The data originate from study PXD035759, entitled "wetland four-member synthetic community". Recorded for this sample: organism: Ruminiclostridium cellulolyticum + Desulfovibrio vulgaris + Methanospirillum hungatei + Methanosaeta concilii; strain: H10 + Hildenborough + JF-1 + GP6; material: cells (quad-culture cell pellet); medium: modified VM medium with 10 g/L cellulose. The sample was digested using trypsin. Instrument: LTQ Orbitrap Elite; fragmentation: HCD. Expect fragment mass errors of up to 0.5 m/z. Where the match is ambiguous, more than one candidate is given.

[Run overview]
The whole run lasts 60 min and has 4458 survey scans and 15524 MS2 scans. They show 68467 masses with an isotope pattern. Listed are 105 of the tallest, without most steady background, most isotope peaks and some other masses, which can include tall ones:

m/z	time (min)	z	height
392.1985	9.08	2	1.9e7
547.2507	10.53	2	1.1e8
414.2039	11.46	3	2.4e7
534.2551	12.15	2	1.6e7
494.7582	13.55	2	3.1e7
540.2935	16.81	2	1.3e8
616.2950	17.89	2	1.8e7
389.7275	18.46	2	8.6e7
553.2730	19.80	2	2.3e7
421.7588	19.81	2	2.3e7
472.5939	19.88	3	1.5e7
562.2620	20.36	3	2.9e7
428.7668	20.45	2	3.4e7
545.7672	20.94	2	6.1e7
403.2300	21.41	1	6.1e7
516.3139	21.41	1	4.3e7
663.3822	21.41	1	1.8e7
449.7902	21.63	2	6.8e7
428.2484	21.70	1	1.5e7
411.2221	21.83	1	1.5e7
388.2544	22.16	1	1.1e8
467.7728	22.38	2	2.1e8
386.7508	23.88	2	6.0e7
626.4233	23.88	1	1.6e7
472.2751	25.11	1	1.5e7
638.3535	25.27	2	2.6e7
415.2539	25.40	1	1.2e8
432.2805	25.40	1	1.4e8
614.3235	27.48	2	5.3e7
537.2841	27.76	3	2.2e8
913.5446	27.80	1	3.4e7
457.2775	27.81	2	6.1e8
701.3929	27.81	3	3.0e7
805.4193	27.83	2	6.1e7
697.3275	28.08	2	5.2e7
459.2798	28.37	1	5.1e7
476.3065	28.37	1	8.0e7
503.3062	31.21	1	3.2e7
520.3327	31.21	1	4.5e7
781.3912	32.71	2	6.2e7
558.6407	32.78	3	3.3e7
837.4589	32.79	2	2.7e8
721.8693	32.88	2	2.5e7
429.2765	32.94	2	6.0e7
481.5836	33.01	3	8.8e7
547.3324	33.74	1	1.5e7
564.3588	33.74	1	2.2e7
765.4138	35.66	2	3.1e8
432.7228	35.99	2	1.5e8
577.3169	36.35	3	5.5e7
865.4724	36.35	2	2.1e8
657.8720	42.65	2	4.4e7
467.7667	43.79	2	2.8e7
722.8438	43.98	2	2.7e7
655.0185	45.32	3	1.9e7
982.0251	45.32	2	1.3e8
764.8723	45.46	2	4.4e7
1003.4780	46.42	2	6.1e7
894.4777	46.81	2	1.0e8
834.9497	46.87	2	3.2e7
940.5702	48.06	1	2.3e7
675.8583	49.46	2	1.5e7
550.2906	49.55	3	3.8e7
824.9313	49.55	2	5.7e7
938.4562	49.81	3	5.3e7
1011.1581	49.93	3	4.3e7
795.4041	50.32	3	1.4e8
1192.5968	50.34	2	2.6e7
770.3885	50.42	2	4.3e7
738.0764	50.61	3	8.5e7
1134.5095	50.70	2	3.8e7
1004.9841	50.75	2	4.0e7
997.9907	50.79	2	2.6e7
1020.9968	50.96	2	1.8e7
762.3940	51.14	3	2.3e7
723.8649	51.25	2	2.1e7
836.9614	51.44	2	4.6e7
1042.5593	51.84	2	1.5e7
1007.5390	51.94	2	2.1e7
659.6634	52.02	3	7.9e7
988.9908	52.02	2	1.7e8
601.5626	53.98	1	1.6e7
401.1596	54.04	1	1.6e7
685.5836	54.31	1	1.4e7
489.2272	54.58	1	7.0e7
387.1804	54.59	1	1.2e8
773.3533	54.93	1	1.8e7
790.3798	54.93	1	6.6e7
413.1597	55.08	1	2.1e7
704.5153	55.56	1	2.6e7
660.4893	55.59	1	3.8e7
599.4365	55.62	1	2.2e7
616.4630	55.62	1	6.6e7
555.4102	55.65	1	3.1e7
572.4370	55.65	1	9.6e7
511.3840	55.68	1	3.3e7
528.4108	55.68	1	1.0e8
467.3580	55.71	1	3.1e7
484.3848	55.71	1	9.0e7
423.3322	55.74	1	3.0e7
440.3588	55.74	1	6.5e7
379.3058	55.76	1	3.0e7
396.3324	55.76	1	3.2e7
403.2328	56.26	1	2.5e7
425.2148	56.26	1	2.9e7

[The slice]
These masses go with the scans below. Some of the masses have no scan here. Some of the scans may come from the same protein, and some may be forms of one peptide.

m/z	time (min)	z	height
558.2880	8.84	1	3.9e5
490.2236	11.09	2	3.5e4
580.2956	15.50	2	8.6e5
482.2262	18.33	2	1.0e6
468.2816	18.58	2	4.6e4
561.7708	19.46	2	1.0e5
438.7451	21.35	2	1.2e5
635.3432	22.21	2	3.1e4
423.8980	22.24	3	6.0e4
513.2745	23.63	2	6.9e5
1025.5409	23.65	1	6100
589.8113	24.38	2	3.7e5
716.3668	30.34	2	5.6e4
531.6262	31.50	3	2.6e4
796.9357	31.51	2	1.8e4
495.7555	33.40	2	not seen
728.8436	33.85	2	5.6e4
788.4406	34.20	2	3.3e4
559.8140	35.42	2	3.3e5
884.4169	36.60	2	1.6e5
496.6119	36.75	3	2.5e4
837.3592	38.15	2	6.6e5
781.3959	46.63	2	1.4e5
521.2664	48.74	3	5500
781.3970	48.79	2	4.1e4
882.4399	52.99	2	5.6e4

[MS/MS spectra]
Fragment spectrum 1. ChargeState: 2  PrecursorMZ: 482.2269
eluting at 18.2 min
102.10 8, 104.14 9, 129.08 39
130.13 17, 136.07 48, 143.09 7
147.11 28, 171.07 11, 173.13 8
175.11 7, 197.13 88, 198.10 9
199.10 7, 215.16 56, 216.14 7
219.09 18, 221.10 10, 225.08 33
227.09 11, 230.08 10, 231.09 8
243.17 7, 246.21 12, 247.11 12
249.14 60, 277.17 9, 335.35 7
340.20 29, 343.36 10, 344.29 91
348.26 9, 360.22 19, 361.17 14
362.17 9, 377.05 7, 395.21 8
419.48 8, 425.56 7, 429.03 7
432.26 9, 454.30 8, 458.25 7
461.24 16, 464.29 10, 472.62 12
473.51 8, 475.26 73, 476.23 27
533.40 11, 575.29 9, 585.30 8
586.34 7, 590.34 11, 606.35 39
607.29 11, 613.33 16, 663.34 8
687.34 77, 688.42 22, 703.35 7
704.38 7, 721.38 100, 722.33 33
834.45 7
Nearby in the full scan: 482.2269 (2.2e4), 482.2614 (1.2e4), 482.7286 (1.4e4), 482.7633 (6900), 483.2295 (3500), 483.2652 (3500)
Assignment: ELDMDNVK (99%)
Identified fragments:
ion	m/z
a(1)	102.10
imm M	104.14
y(1)-H2O	129.08
y(1)	147.11
a(2)	215.16
b(2)-H2O	225.08
b(2)	243.17
y(2)	246.21
b(3)-H2O	340.20
y(3)	360.22
y(4)-NH3	458.25
a(4)	461.24
y(4)	475.26
y(4) iso1	476.23
y(5)	606.35
y(5) iso1	607.29
y(6)-H2O	703.35
y(6)-NH3	704.38
y(6)	721.38
y(6) iso1	722.33
y(7)	834.45

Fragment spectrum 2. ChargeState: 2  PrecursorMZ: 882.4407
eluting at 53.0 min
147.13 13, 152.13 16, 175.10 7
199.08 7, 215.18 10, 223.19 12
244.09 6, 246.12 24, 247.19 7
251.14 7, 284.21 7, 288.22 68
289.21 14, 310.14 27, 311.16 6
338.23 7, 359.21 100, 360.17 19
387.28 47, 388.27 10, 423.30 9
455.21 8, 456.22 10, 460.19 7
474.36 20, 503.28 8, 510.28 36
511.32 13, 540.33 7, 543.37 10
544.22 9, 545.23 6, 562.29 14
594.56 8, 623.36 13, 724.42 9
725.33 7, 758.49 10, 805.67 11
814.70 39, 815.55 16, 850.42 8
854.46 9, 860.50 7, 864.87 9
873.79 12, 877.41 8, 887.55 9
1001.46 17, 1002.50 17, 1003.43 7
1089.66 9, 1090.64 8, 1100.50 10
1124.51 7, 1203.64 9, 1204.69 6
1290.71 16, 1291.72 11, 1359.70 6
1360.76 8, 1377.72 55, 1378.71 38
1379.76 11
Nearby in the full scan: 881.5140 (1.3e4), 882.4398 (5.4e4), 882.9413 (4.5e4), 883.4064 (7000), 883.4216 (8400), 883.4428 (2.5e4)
Assignment: no confident match

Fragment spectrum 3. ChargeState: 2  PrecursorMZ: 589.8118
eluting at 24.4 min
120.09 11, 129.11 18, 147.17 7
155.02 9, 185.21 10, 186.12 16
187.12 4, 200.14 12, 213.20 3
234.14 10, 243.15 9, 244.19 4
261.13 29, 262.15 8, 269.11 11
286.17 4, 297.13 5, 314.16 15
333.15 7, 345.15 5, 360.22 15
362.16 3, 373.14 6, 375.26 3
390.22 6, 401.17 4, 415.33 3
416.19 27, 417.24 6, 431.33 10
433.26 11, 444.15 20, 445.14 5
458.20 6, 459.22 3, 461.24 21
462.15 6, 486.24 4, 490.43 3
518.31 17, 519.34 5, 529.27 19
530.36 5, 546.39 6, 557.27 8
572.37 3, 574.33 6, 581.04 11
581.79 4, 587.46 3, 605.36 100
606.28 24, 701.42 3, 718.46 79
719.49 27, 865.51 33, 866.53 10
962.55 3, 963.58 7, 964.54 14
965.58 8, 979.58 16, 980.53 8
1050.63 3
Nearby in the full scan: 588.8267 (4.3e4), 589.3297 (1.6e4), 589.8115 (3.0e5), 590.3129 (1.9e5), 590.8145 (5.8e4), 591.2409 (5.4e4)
Assignment: AGANFISSAVNK (99%)
Identified fragments:
ion	m/z
imm F	120.09
b(2)	129.11
y(1)	147.17
b(3)	200.14
y(2)-H2O	243.15
y(2)	261.13
a(4)	286.17
b(4)-NH3	297.13
b(4)	314.16
y(3)	360.22
y(4)	431.33
a(5) or y(8)^2+	433.26
b(5)-NH3	444.15
b(5)-NH3 iso1	445.14
b(5)	461.24
b(5) iso1	462.15
y(9)^2+	490.43
y(5)	518.31
y(5) iso1	519.34
b(6)-NH3	557.27
b(6)	574.33
precursor-H2O^2+	581.04
y(6)-H2O	587.46
y(6)	605.36
y(6) iso1	606.28
y(7)-NH3	701.42
y(7)	718.46
y(7) iso1	719.49
y(8)	865.51
y(8) iso1	866.53
y(9)-NH3	962.55
y(9)	979.58
y(9) iso1	980.53
y(10)	1050.63

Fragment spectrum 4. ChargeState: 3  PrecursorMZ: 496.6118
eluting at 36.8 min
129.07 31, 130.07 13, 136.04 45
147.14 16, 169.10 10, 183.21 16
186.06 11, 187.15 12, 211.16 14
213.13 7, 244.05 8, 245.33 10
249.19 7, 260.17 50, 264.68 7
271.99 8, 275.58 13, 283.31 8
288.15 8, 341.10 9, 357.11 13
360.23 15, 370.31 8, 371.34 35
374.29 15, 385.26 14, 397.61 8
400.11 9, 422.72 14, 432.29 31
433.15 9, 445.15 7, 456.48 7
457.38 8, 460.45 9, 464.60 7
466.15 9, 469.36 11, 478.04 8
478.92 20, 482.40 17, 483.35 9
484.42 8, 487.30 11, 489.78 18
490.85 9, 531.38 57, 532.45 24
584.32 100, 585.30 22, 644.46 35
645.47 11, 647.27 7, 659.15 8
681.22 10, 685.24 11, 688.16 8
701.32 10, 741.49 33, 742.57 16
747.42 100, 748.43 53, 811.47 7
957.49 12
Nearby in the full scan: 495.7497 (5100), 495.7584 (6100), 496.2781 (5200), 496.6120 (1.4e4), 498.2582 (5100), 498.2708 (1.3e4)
Assignment: NVRVDYPLVGDIK (99%)
Identified fragments:
ion	m/z
y(1)-H2O	129.07
imm Y	136.04
y(1)	147.14
a(2) or b(3)^2+	186.06
y(2)	260.17
b(3)	370.31
y(7)^2+	371.34
b(6)^2+	374.29
b(7)^2+	422.72
y(4)	432.29
y(4) iso1	433.15
b(4)	469.36
y(5)	531.38
y(5) iso1	532.45
b(5)	584.32
b(5) iso1	585.30
y(6)	644.46
y(6) iso1	645.47
y(7)	741.49
y(7) iso1	742.57
b(6)	747.42
b(6) iso1	748.43
b(8)	957.49

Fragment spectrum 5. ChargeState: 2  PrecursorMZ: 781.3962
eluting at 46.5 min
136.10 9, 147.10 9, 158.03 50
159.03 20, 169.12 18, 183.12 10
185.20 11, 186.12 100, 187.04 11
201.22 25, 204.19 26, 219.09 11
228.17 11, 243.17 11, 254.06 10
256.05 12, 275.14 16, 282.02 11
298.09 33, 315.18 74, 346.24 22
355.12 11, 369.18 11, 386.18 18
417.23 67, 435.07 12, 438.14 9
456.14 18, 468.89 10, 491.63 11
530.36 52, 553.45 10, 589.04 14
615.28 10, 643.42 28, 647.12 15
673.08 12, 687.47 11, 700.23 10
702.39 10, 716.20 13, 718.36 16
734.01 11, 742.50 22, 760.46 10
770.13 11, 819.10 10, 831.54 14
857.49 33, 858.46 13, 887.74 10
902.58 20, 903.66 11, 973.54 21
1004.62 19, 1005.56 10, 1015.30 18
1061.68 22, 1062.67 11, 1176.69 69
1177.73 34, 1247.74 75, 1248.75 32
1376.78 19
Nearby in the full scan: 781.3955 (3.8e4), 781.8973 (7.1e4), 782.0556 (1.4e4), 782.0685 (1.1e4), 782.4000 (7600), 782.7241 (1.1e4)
Assignment: NAEADGFDVIIAAAGK (99%)
Identified fragments:
ion	m/z
y(1)	147.10
a(2)	158.03
b(2)-NH3	169.12
b(2)	186.12
y(2)	204.19
y(3)	275.14
b(3)-NH3	298.09
b(3)	315.18
y(4)	346.24
b(4)-NH3	369.18
b(4)	386.18
y(5)	417.23
y(6)	530.36
y(12)^2+	589.04
y(7)	643.42
y(8)	742.50
y(9)	857.49
y(9) iso1	858.46
y(10)	1004.62
y(10) iso1	1005.56
y(11)	1061.68
y(11) iso1	1062.67
y(12)	1176.69
y(12) iso1	1177.73
y(13)	1247.74
y(13) iso1	1248.75
y(14)	1376.78

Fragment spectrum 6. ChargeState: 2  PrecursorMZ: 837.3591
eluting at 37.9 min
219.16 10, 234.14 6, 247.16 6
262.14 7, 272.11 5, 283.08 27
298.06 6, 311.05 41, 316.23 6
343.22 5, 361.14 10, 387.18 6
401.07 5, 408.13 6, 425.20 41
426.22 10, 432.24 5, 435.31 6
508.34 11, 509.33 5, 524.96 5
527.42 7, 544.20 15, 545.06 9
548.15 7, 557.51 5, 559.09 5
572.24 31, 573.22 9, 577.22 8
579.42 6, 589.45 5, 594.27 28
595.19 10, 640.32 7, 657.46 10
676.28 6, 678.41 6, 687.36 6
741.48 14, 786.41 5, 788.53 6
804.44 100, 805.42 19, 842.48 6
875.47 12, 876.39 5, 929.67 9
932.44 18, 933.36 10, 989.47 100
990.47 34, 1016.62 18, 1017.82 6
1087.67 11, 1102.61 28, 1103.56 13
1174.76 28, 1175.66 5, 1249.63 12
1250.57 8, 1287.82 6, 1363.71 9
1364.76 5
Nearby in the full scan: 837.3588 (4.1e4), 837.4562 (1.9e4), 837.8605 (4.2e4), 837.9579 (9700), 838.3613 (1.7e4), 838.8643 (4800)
Assignment: none found

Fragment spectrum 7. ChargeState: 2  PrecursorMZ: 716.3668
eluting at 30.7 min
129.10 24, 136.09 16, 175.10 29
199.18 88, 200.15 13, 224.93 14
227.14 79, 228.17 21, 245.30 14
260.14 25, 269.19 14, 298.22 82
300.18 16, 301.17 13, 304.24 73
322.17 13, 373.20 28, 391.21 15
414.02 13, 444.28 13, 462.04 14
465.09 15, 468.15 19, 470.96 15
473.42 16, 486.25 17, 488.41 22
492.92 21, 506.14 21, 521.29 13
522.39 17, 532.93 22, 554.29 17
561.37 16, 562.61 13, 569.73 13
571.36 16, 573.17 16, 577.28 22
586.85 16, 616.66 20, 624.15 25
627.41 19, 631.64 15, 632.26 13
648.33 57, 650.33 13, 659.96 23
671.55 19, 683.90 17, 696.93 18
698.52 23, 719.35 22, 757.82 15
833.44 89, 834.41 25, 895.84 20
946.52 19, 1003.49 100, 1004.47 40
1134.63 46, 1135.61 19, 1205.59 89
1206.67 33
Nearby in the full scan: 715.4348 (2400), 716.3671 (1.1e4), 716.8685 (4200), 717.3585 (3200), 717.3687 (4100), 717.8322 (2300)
Assignment: LIAMGINAAASDER (99%)
Identified fragments:
ion	m/z
y(1)	175.10
a(2)	199.18
b(2)	227.14
b(3)	298.22
y(2)	304.24
b(5)	486.25
y(4)	506.14
a(6)	571.36
y(5)	577.28
y(6)	648.33
y(13)^2+	659.96
y(7)	719.35
y(8)	833.44
y(8) iso1	834.41
y(9)	946.52
y(10)	1003.49
y(10) iso1	1004.47
y(11)	1134.63
y(11) iso1	1135.61
y(12)	1205.59
y(12) iso1	1206.67

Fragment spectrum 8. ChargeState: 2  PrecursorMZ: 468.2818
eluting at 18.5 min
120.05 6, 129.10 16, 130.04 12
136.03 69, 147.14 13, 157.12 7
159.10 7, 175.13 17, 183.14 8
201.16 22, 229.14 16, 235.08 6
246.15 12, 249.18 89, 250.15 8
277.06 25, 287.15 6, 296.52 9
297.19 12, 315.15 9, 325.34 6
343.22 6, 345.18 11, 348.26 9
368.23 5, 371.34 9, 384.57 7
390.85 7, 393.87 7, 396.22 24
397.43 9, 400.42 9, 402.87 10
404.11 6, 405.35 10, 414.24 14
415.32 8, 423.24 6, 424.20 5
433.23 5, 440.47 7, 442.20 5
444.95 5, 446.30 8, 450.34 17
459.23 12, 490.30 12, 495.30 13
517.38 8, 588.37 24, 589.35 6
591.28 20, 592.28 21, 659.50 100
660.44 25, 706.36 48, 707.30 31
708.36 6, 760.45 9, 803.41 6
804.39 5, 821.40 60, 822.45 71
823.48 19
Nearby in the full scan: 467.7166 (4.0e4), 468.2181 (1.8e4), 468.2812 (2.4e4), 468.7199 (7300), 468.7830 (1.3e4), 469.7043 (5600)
Assignment: LYAAATVVK (99%)
Identified fragments:
ion	m/z
y(1)-H2O	129.10
imm Y	136.03
y(1)	147.14
y(2)-NH3	229.14
y(2)	246.15
a(2)	249.18
b(2)	277.06
y(3)	345.18
b(3)	348.26
y(4)	446.30
precursor-H2O^2+	459.23
b(5)	490.30
y(5)	517.38
y(6)	588.37
y(6) iso1	589.35
b(6)	591.28
y(7)	659.50
y(7) iso1	660.44
y(8)	822.45
y(8) iso1	823.48

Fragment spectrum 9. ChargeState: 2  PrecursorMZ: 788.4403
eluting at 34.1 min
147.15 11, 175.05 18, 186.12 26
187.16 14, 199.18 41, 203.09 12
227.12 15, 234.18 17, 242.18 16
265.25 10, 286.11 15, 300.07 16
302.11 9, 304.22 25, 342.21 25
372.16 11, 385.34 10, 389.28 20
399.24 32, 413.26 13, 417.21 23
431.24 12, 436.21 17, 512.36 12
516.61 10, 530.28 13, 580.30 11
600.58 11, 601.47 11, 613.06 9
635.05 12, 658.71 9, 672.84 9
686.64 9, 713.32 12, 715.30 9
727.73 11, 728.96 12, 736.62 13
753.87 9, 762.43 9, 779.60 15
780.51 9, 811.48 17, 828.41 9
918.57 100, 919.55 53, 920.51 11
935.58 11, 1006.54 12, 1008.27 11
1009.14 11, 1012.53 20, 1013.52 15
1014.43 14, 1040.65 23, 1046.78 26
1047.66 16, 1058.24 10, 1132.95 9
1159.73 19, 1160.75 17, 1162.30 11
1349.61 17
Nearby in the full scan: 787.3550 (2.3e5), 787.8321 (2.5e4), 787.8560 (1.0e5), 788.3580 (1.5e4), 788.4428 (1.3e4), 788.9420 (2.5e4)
Assignment: SDTILKPQYIIER (99%)
Identified fragments:
ion	m/z
a(2) or y(1)	175.05
b(2)	203.09
b(3)-H2O	286.11
y(2) or b(3)	304.22
a(4)	389.28
b(4)-H2O	399.24
b(4) or y(3)	417.21
b(5)-H2O or y(4)-H2O	512.36
b(5) or y(4)	530.28
precursor-H2O^2+	779.60
y(7)	918.57
y(7) iso1	919.55
y(9) or b(10)	1159.73

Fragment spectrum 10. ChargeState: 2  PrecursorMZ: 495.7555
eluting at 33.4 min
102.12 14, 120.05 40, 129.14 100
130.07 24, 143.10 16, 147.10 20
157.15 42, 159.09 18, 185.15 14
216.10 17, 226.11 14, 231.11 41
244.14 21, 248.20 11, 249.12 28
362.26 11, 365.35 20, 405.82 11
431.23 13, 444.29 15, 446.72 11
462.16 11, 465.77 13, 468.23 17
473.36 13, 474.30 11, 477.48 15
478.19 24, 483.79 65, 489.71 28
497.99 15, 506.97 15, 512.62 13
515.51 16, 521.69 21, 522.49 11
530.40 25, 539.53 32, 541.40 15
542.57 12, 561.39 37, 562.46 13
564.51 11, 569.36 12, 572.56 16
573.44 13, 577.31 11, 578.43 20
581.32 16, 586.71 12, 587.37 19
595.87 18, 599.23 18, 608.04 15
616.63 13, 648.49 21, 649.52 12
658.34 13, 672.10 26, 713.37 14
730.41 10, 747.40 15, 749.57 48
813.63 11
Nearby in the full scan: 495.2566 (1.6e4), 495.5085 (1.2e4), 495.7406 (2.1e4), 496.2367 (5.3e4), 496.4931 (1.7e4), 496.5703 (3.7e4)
Assignment: no confident match

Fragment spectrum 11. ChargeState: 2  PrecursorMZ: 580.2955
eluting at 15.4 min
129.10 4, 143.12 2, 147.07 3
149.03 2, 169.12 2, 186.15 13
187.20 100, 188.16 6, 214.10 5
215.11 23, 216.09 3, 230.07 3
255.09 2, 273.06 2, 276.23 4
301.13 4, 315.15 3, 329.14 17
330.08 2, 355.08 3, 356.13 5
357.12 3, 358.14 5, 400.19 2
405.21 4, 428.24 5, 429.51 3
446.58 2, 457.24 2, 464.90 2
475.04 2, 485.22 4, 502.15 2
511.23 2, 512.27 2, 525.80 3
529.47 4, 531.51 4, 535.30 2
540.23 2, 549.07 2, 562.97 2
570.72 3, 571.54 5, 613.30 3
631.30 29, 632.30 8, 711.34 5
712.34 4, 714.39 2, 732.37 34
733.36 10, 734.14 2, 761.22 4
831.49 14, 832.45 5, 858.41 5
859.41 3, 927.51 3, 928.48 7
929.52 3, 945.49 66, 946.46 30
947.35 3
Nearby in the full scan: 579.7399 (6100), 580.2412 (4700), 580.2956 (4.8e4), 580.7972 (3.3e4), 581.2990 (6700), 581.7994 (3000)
Assignment: TINVTPEEEK (99%)
Identified fragments:
ion	m/z
y(1)-H2O	129.10
y(1)	147.07
a(2)	187.20
b(2)	215.11
y(2)	276.23
a(3)	301.13
b(3)	329.14
a(4)	400.19
y(3)	405.21
b(4)	428.24
b(5)-NH3	512.27
y(5)-H2O	613.30
y(5)	631.30
y(5) iso1	632.30
y(6)-H2O	714.39
y(6)	732.37
y(6) iso1	733.36
y(7)	831.49
y(7) iso1	832.45
y(8)-H2O	927.51
y(8)-NH3	928.48
y(8)-NH3 iso1	929.52
y(8)	945.49
y(8) iso1	946.46

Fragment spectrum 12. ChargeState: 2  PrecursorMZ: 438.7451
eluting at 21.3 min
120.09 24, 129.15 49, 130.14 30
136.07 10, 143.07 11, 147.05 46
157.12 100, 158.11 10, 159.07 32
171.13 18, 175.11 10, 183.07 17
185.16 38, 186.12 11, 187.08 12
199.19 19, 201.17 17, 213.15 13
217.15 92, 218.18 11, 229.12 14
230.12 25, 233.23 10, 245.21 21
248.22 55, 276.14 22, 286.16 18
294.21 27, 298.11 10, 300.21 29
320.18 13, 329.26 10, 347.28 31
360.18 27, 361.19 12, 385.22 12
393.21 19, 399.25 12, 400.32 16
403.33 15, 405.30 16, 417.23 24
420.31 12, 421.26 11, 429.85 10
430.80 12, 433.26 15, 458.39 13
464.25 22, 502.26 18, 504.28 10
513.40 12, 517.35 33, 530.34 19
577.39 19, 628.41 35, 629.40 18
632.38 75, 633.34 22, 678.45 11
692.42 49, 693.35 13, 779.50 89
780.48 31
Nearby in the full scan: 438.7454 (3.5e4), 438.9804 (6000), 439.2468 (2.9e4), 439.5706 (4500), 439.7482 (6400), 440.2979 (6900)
Assignment: PFDGIVTK (99%)
Identified fragments:
ion	m/z
imm F	120.09
y(1)-H2O	129.15
y(1)	147.05
a(2)	217.15
b(2)	245.21
y(2)	248.22
y(3)-H2O	329.26
y(3)	347.28
b(3)	360.18
b(4)-H2O	399.25
b(4)	417.23
precursor-H2O^2+	429.85
y(5)	517.35
b(5)	530.34
y(6)	632.38
y(6) iso1	633.34
y(7)	779.50
y(7) iso1	780.48

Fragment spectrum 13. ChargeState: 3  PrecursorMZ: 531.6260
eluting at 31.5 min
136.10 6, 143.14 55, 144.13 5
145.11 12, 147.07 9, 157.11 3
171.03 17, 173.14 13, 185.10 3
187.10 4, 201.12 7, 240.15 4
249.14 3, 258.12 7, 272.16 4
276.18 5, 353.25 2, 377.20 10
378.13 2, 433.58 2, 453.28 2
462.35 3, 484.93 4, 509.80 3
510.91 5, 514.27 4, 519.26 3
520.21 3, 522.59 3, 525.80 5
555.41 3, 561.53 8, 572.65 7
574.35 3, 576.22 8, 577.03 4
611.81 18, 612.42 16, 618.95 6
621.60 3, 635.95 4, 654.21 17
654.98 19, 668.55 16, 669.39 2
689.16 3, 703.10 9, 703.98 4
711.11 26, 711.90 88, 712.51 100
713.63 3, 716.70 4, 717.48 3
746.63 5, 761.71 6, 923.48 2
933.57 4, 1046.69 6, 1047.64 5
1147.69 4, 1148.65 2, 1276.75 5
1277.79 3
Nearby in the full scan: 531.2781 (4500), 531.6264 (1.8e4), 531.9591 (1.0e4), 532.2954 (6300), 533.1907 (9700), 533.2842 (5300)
Assignment: AVSLAIDRNYITEK (99%)
Identified fragments:
ion	m/z
imm Y	136.10
a(2)	143.14
y(1)	147.07
b(2)	171.03
b(3)-H2O	240.15
y(2)	276.18
b(4)-H2O	353.25
y(3)	377.20
y(3) iso1	378.13
b(6)	555.41
y(9)^2+	576.22
y(10)^2+	611.81
y(11)^2+	668.55
y(12)-H2O^2+	703.10
y(12)^2+	711.90
y(7)	923.48

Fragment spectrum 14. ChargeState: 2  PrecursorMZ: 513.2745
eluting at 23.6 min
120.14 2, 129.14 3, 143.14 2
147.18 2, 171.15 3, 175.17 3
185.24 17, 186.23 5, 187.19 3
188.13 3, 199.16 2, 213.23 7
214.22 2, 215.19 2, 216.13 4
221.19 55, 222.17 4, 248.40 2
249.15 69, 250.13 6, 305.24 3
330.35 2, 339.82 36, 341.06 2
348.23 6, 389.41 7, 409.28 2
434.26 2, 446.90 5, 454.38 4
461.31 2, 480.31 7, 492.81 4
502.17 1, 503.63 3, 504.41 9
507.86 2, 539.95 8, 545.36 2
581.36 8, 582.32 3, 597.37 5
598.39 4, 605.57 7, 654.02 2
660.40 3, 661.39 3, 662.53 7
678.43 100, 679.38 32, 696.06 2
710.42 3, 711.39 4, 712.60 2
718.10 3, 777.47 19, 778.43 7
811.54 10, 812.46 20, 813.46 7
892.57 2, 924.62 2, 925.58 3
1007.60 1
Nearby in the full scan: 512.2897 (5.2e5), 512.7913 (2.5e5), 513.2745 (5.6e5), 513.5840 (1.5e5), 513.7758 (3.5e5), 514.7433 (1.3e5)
Assignment: TFVPTAAYR (99%)
Identified fragments:
ion	m/z
imm F	120.14
y(1)	175.17
a(2)	221.19
b(2)	249.15
y(6)^2+	339.82
b(3)	348.23
y(7)^2+	389.41
y(3)	409.28
y(4)	480.31
precursor-H2O^2+	504.41
y(5)	581.36
y(5) iso1	582.32
y(6)-NH3	661.39
y(6)	678.43
y(6) iso1	679.38
y(7)	777.47
y(7) iso1	778.43

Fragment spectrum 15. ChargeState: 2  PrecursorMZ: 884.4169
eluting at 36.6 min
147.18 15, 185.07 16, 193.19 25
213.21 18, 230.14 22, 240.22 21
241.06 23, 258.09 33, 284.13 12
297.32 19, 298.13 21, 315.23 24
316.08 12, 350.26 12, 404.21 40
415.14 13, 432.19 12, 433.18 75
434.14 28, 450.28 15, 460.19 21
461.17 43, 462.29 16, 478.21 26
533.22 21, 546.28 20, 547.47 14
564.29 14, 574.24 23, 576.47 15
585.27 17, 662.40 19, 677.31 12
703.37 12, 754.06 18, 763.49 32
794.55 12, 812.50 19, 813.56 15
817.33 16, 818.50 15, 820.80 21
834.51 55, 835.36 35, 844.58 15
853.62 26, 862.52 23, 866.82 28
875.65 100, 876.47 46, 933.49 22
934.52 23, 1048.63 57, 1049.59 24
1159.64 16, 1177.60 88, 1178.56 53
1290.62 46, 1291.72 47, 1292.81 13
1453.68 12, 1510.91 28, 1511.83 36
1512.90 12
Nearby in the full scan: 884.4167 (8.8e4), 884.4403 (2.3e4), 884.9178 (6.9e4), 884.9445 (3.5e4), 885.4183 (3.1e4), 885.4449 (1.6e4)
Assignment: QEGYIEDVATEEGSIK (99%)
Identified fragments:
ion	m/z
y(1)	147.18
a(2)	230.14
b(2)-H2O	240.22
b(2)-NH3	241.06
b(2)	258.09
b(3)-H2O	297.32
b(3)-NH3	298.13
b(3)	315.23
y(4)	404.21
a(4)	450.28
b(4)-H2O	460.19
b(4)-NH3	461.17
b(4)-NH3 iso1	462.29
b(4)	478.21
y(5)	533.22
b(5)-NH3	574.24
y(6)	662.40
b(6)-NH3	703.37
y(7)	763.49
b(7)-H2O	817.33
y(8)	834.51
precursor-H2O^2+	875.65
y(9)	933.49
b(8)	934.52
y(10)	1048.63
y(10) iso1	1049.59
y(11)-H2O	1159.64
y(11)	1177.60
y(11) iso1	1178.56
y(12)	1290.62
y(13)	1453.68
y(14)	1510.91

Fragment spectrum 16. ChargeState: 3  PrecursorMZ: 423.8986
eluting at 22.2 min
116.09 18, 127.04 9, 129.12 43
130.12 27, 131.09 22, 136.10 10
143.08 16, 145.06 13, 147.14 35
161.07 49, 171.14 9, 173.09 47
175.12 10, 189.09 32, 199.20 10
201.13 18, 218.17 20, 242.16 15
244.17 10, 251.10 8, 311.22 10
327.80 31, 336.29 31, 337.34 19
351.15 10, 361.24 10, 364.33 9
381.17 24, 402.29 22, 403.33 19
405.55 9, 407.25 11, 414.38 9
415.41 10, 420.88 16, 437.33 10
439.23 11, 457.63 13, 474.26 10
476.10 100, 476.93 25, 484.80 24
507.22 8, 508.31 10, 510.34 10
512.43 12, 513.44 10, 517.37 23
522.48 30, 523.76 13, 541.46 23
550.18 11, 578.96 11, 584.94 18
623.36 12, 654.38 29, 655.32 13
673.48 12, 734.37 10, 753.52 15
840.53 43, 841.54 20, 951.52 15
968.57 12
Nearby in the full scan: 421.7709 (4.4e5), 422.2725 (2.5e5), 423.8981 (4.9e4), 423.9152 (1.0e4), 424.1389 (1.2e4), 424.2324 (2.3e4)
Assignment: TSLQSVHDALAK (99%)
Identified fragments:
ion	m/z
y(1)-H2O	129.12
y(1)	147.14
a(2)	161.07
b(2)-H2O	171.14
b(2)	189.09
y(2)-NH3	201.13
y(2)	218.17
y(6)^2+	327.80
y(4)	402.29
y(8)^2+	420.88
y(9)^2+	484.80
y(5)	517.37
y(10)^2+	541.46
y(11)^2+	584.94
y(6)	654.38
y(6) iso1	655.32
y(7) or b(7)	753.52
y(8)	840.53
y(8) iso1	841.54
y(9)-NH3	951.52
y(9)	968.57

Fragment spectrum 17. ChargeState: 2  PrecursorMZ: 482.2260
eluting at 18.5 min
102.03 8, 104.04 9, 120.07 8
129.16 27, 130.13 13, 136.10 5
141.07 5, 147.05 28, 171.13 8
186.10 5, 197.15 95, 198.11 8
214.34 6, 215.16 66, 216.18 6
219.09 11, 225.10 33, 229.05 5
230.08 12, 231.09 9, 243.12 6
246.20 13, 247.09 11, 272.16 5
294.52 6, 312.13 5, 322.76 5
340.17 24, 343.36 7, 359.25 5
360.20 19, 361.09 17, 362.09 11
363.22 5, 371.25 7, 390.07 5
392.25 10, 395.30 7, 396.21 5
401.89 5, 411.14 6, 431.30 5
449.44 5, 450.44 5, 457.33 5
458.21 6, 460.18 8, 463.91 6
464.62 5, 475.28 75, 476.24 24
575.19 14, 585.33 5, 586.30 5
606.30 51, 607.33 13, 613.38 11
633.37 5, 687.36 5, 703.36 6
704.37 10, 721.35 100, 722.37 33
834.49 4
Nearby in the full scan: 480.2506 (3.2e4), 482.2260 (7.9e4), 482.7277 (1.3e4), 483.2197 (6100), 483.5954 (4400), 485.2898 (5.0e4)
Same precursor as scan 1 and at about the same time. The peaks in common include scan 1's b(2), y(1), y(2), y(3), y(4), y(5), y(6) and y(7).
Assignment: ELDMDNVK (99%)
Identified fragments:
ion	m/z
a(1)	102.03
imm M	104.04
y(1)-H2O	129.16
y(1)	147.05
a(2)	215.16
b(2)-H2O	225.10
b(2)	243.12
y(2)	246.20
b(3)-H2O	340.17
y(3)	360.20
y(4)-H2O	457.33
y(4)-NH3	458.21
y(4)	475.28
y(4) iso1	476.24
y(5)	606.30
y(5) iso1	607.33
y(6)-H2O	703.36
y(6)-NH3	704.37
y(6)	721.35
y(6) iso1	722.37
y(7)	834.49

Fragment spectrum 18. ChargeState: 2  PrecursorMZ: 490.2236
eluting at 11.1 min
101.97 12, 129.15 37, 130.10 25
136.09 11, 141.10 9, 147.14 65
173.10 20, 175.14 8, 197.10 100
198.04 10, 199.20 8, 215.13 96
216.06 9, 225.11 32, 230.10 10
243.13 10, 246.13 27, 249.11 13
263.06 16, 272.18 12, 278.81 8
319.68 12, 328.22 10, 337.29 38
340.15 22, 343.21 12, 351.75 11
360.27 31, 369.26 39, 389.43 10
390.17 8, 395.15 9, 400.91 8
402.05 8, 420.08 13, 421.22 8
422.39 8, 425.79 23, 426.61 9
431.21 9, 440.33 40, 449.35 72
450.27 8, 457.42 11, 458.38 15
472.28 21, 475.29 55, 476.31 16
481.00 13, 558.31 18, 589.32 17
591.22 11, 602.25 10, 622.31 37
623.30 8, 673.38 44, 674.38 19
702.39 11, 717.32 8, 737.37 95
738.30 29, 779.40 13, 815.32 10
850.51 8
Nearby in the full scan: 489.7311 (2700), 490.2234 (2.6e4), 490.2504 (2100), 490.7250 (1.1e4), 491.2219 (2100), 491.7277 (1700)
Against scan 1, this peptide measures about 15.99 Da heavier. Shared peaks include scan 1's b(2), y(1), y(2), y(3) and y(4). Shifted by that mass: that scan's y(5) to 622.31, y(6) to 737.37, y(7) to 850.51.
Assignment: ELDM[Oxidation]DNVK (99%)
Identified fragments:
ion	m/z
y(1)-H2O	129.15
y(1)	147.14
a(2)	215.13
b(2)-H2O	225.11
b(2)	243.13
y(2)	246.13
b(3)-H2O	340.15
y(3)-NH3	343.21
y(3)	360.27
y(6)^2+	369.26
y(7)^2+	425.79
y(4)	475.29
y(4) iso1	476.31
b(5)-H2O	602.25
y(5)	622.31
y(5) iso1	623.30
b(6)-NH3	717.32
y(6)	737.37
y(6) iso1	738.30
b(7)-H2O	815.32
y(7)	850.51

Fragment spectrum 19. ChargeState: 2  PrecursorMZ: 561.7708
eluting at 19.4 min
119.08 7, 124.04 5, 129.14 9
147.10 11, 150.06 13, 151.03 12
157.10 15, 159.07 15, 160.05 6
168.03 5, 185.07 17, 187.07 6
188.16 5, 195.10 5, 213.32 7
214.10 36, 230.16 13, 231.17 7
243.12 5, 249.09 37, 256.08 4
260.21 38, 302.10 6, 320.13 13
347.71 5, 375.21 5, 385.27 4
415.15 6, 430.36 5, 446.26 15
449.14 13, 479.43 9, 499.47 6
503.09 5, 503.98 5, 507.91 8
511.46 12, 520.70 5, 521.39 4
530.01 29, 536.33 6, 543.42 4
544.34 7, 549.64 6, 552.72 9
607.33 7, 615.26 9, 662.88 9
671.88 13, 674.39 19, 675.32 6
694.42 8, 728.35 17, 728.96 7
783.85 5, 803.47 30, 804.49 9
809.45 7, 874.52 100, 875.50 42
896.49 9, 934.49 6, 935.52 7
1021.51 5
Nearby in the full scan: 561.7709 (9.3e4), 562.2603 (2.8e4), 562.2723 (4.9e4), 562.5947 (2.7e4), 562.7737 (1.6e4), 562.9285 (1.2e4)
Assignment: TM[Oxidation]AEIDADLK (99%)
Identified fragments:
ion	m/z
y(1)-H2O	129.14
y(1)	147.10
y(2)-NH3	243.12
b(2)	249.09
y(2)	260.21
b(3)-H2O	302.10
b(3)	320.13
y(3)	375.21
y(4)	446.26
b(4)	449.14
y(9)^2+	511.46
precursor-H2O^2+	552.72
y(6)	674.39
y(6) iso1	675.32
y(7)	803.47
y(7) iso1	804.49
y(8)	874.52
y(8) iso1	875.50
y(9)	1021.51

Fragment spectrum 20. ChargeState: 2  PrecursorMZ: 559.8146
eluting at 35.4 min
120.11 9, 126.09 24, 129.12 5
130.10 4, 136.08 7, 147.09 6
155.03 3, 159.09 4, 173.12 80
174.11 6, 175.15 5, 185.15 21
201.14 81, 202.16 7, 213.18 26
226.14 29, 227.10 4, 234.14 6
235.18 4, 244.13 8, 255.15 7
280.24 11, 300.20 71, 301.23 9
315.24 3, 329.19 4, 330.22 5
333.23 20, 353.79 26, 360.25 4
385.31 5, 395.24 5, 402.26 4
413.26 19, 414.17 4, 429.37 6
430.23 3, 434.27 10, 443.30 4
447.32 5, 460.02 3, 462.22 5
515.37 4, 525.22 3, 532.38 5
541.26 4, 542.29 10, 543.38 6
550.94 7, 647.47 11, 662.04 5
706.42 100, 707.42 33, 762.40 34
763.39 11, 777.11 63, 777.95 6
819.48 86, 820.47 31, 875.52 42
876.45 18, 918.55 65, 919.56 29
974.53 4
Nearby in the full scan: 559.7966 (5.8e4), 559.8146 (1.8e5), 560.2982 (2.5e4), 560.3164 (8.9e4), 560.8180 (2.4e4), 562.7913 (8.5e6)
Assignment: SIVLFPEGTR (99%)
Identified fragments:
ion	m/z
imm F	120.11
a(2)	173.12
y(1)	175.15
b(2)	201.14
y(5)^2+	280.24
b(3)	300.20
y(3)-H2O	315.24
y(3)	333.23
y(6)^2+	353.79
a(4)	385.31
b(4)-H2O	395.24
b(4)	413.26
b(4) iso1	414.17
y(4)	462.22
a(5)	532.38
y(5)-H2O	541.26
y(5)-NH3 or b(5)-H2O	542.29
precursor-H2O^2+	550.94
y(6)	706.42
y(6) iso1	707.42
y(7)	819.48
y(7) iso1	820.47
y(8)	918.55
y(8) iso1	919.56

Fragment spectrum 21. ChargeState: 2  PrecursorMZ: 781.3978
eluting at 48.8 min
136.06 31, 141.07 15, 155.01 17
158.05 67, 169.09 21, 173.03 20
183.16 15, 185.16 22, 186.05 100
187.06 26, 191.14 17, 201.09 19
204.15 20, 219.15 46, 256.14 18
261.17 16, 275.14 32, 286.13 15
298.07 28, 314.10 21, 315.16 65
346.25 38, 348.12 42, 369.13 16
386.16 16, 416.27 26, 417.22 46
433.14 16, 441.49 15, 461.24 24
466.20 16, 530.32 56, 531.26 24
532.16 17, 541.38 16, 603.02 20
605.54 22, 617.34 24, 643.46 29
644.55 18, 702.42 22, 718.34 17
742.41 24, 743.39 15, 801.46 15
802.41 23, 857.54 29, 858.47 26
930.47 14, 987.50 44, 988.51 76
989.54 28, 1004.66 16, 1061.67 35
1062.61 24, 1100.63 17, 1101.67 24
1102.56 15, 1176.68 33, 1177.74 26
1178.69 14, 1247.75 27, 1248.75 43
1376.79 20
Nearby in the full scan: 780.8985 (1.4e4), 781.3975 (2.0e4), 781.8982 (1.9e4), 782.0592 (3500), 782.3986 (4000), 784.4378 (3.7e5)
Same precursor as scan 5, but 2 min later. The peaks in common include scan 5's y(7), y(8), y(9), y(10), y(11), y(12), y(13) and y(14).
Assignment: NAEADGFDVIIAAAGK (99%)
Identified fragments:
ion	m/z
a(2)	158.05
b(2)-NH3	169.09
b(2)	186.05
y(2)	204.15
y(3)	275.14
b(3)-NH3	298.07
b(3)	315.16
y(4)	346.25
b(4)-NH3	369.13
b(4)	386.16
y(5)	417.22
y(6)	530.32
y(6) iso1	531.26
y(7)	643.46
y(8)	742.41
y(8) iso1	743.39
b(8)-H2O	802.41
y(9)	857.54
y(10)	1004.66
y(11)	1061.67
y(11) iso1	1062.61
y(12)	1176.68
y(12) iso1	1177.74
y(13)	1247.75
y(14)	1376.79

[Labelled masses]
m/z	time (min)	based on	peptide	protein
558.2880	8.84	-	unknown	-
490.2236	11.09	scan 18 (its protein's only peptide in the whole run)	ELDM[Oxidation]DNVK	Metal dependent phosphohydrolase (B8I6I7) (rests on one peptide)
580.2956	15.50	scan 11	TINVTPEEEK	rqcH
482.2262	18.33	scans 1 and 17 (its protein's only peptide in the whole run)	ELDMDNVK	Metal dependent phosphohydrolase (B8I6I7) (rests on one peptide)
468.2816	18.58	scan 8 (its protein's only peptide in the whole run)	LYAAATVVK	CoA-substrate-specific enzyme activase (B8I3F0) (rests on one peptide)
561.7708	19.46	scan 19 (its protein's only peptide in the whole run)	TM[Oxidation]AEIDADLK	dITP/XTP pyrophosphatase (B8I1A9) (rests on one peptide)
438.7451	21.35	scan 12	PFDGIVTK	rqcH
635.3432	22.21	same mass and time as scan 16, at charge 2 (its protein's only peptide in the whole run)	TSLQSVHDALAK	nadA (rests on one peptide)
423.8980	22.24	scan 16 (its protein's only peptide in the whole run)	TSLQSVHDALAK	nadA (rests on one peptide)
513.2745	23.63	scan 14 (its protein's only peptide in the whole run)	TFVPTAAYR	Cadherin-like beta-sandwich-like domain-containing protein (B8I653) (rests on one peptide)
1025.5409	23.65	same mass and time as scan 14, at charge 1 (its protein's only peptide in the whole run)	TFVPTAAYR	Cadherin-like beta-sandwich-like domain-containing protein (B8I653) (rests on one peptide)
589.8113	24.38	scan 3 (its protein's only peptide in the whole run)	AGANFISSAVNK	serine-type D-Ala-D-Ala carboxypeptidase (B8I1C6) (rests on one peptide)
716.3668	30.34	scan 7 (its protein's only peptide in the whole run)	LIAMGINAAASDER	Carboxymuconolactone decarboxylase family protein (F4C0U6) (rests on one peptide)
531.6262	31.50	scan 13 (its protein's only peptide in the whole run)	AVSLAIDRNYITEK	Extracellular solute-binding protein family 5 (B8I3V5) (rests on one peptide)
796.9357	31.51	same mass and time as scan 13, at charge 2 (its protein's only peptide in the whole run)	AVSLAIDRNYITEK	Extracellular solute-binding protein family 5 (B8I3V5) (rests on one peptide)
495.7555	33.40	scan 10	unknown	-
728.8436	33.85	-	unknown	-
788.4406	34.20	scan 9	SDTILKPQYIIER	Acetolactate synthase (B8I5B0)
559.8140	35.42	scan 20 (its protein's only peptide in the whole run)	SIVLFPEGTR	Phospholipid/glycerol acyltransferase (B8I172) (rests on one peptide)
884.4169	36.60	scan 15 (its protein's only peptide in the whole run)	QEGYIEDVATEEGSIK	rpsH (rests on one peptide)
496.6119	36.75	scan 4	NVRVDYPLVGDIK	Acetolactate synthase (B8I5B0)
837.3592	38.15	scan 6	unknown	-
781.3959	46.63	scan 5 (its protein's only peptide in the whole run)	NAEADGFDVIIAAAGK	purE (rests on one peptide)
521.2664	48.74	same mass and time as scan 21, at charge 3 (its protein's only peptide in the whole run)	NAEADGFDVIIAAAGK	purE (rests on one peptide)
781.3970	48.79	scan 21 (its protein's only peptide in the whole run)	NAEADGFDVIIAAAGK	purE (rests on one peptide)
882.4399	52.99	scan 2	unknown	-

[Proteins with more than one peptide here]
- Scans 4 and 9: 2 peptides of Acetolactate synthase (Ccel_0303, B8I5B0). These scans cover residues 312-324 and 360-372 of its 559 residues.
- Scans 11 and 12: 2 peptides of Rqc2 homolog RqcH (rqcH, B8I3G9). These scans cover residues 2-9 and 570-579 of its 592 residues.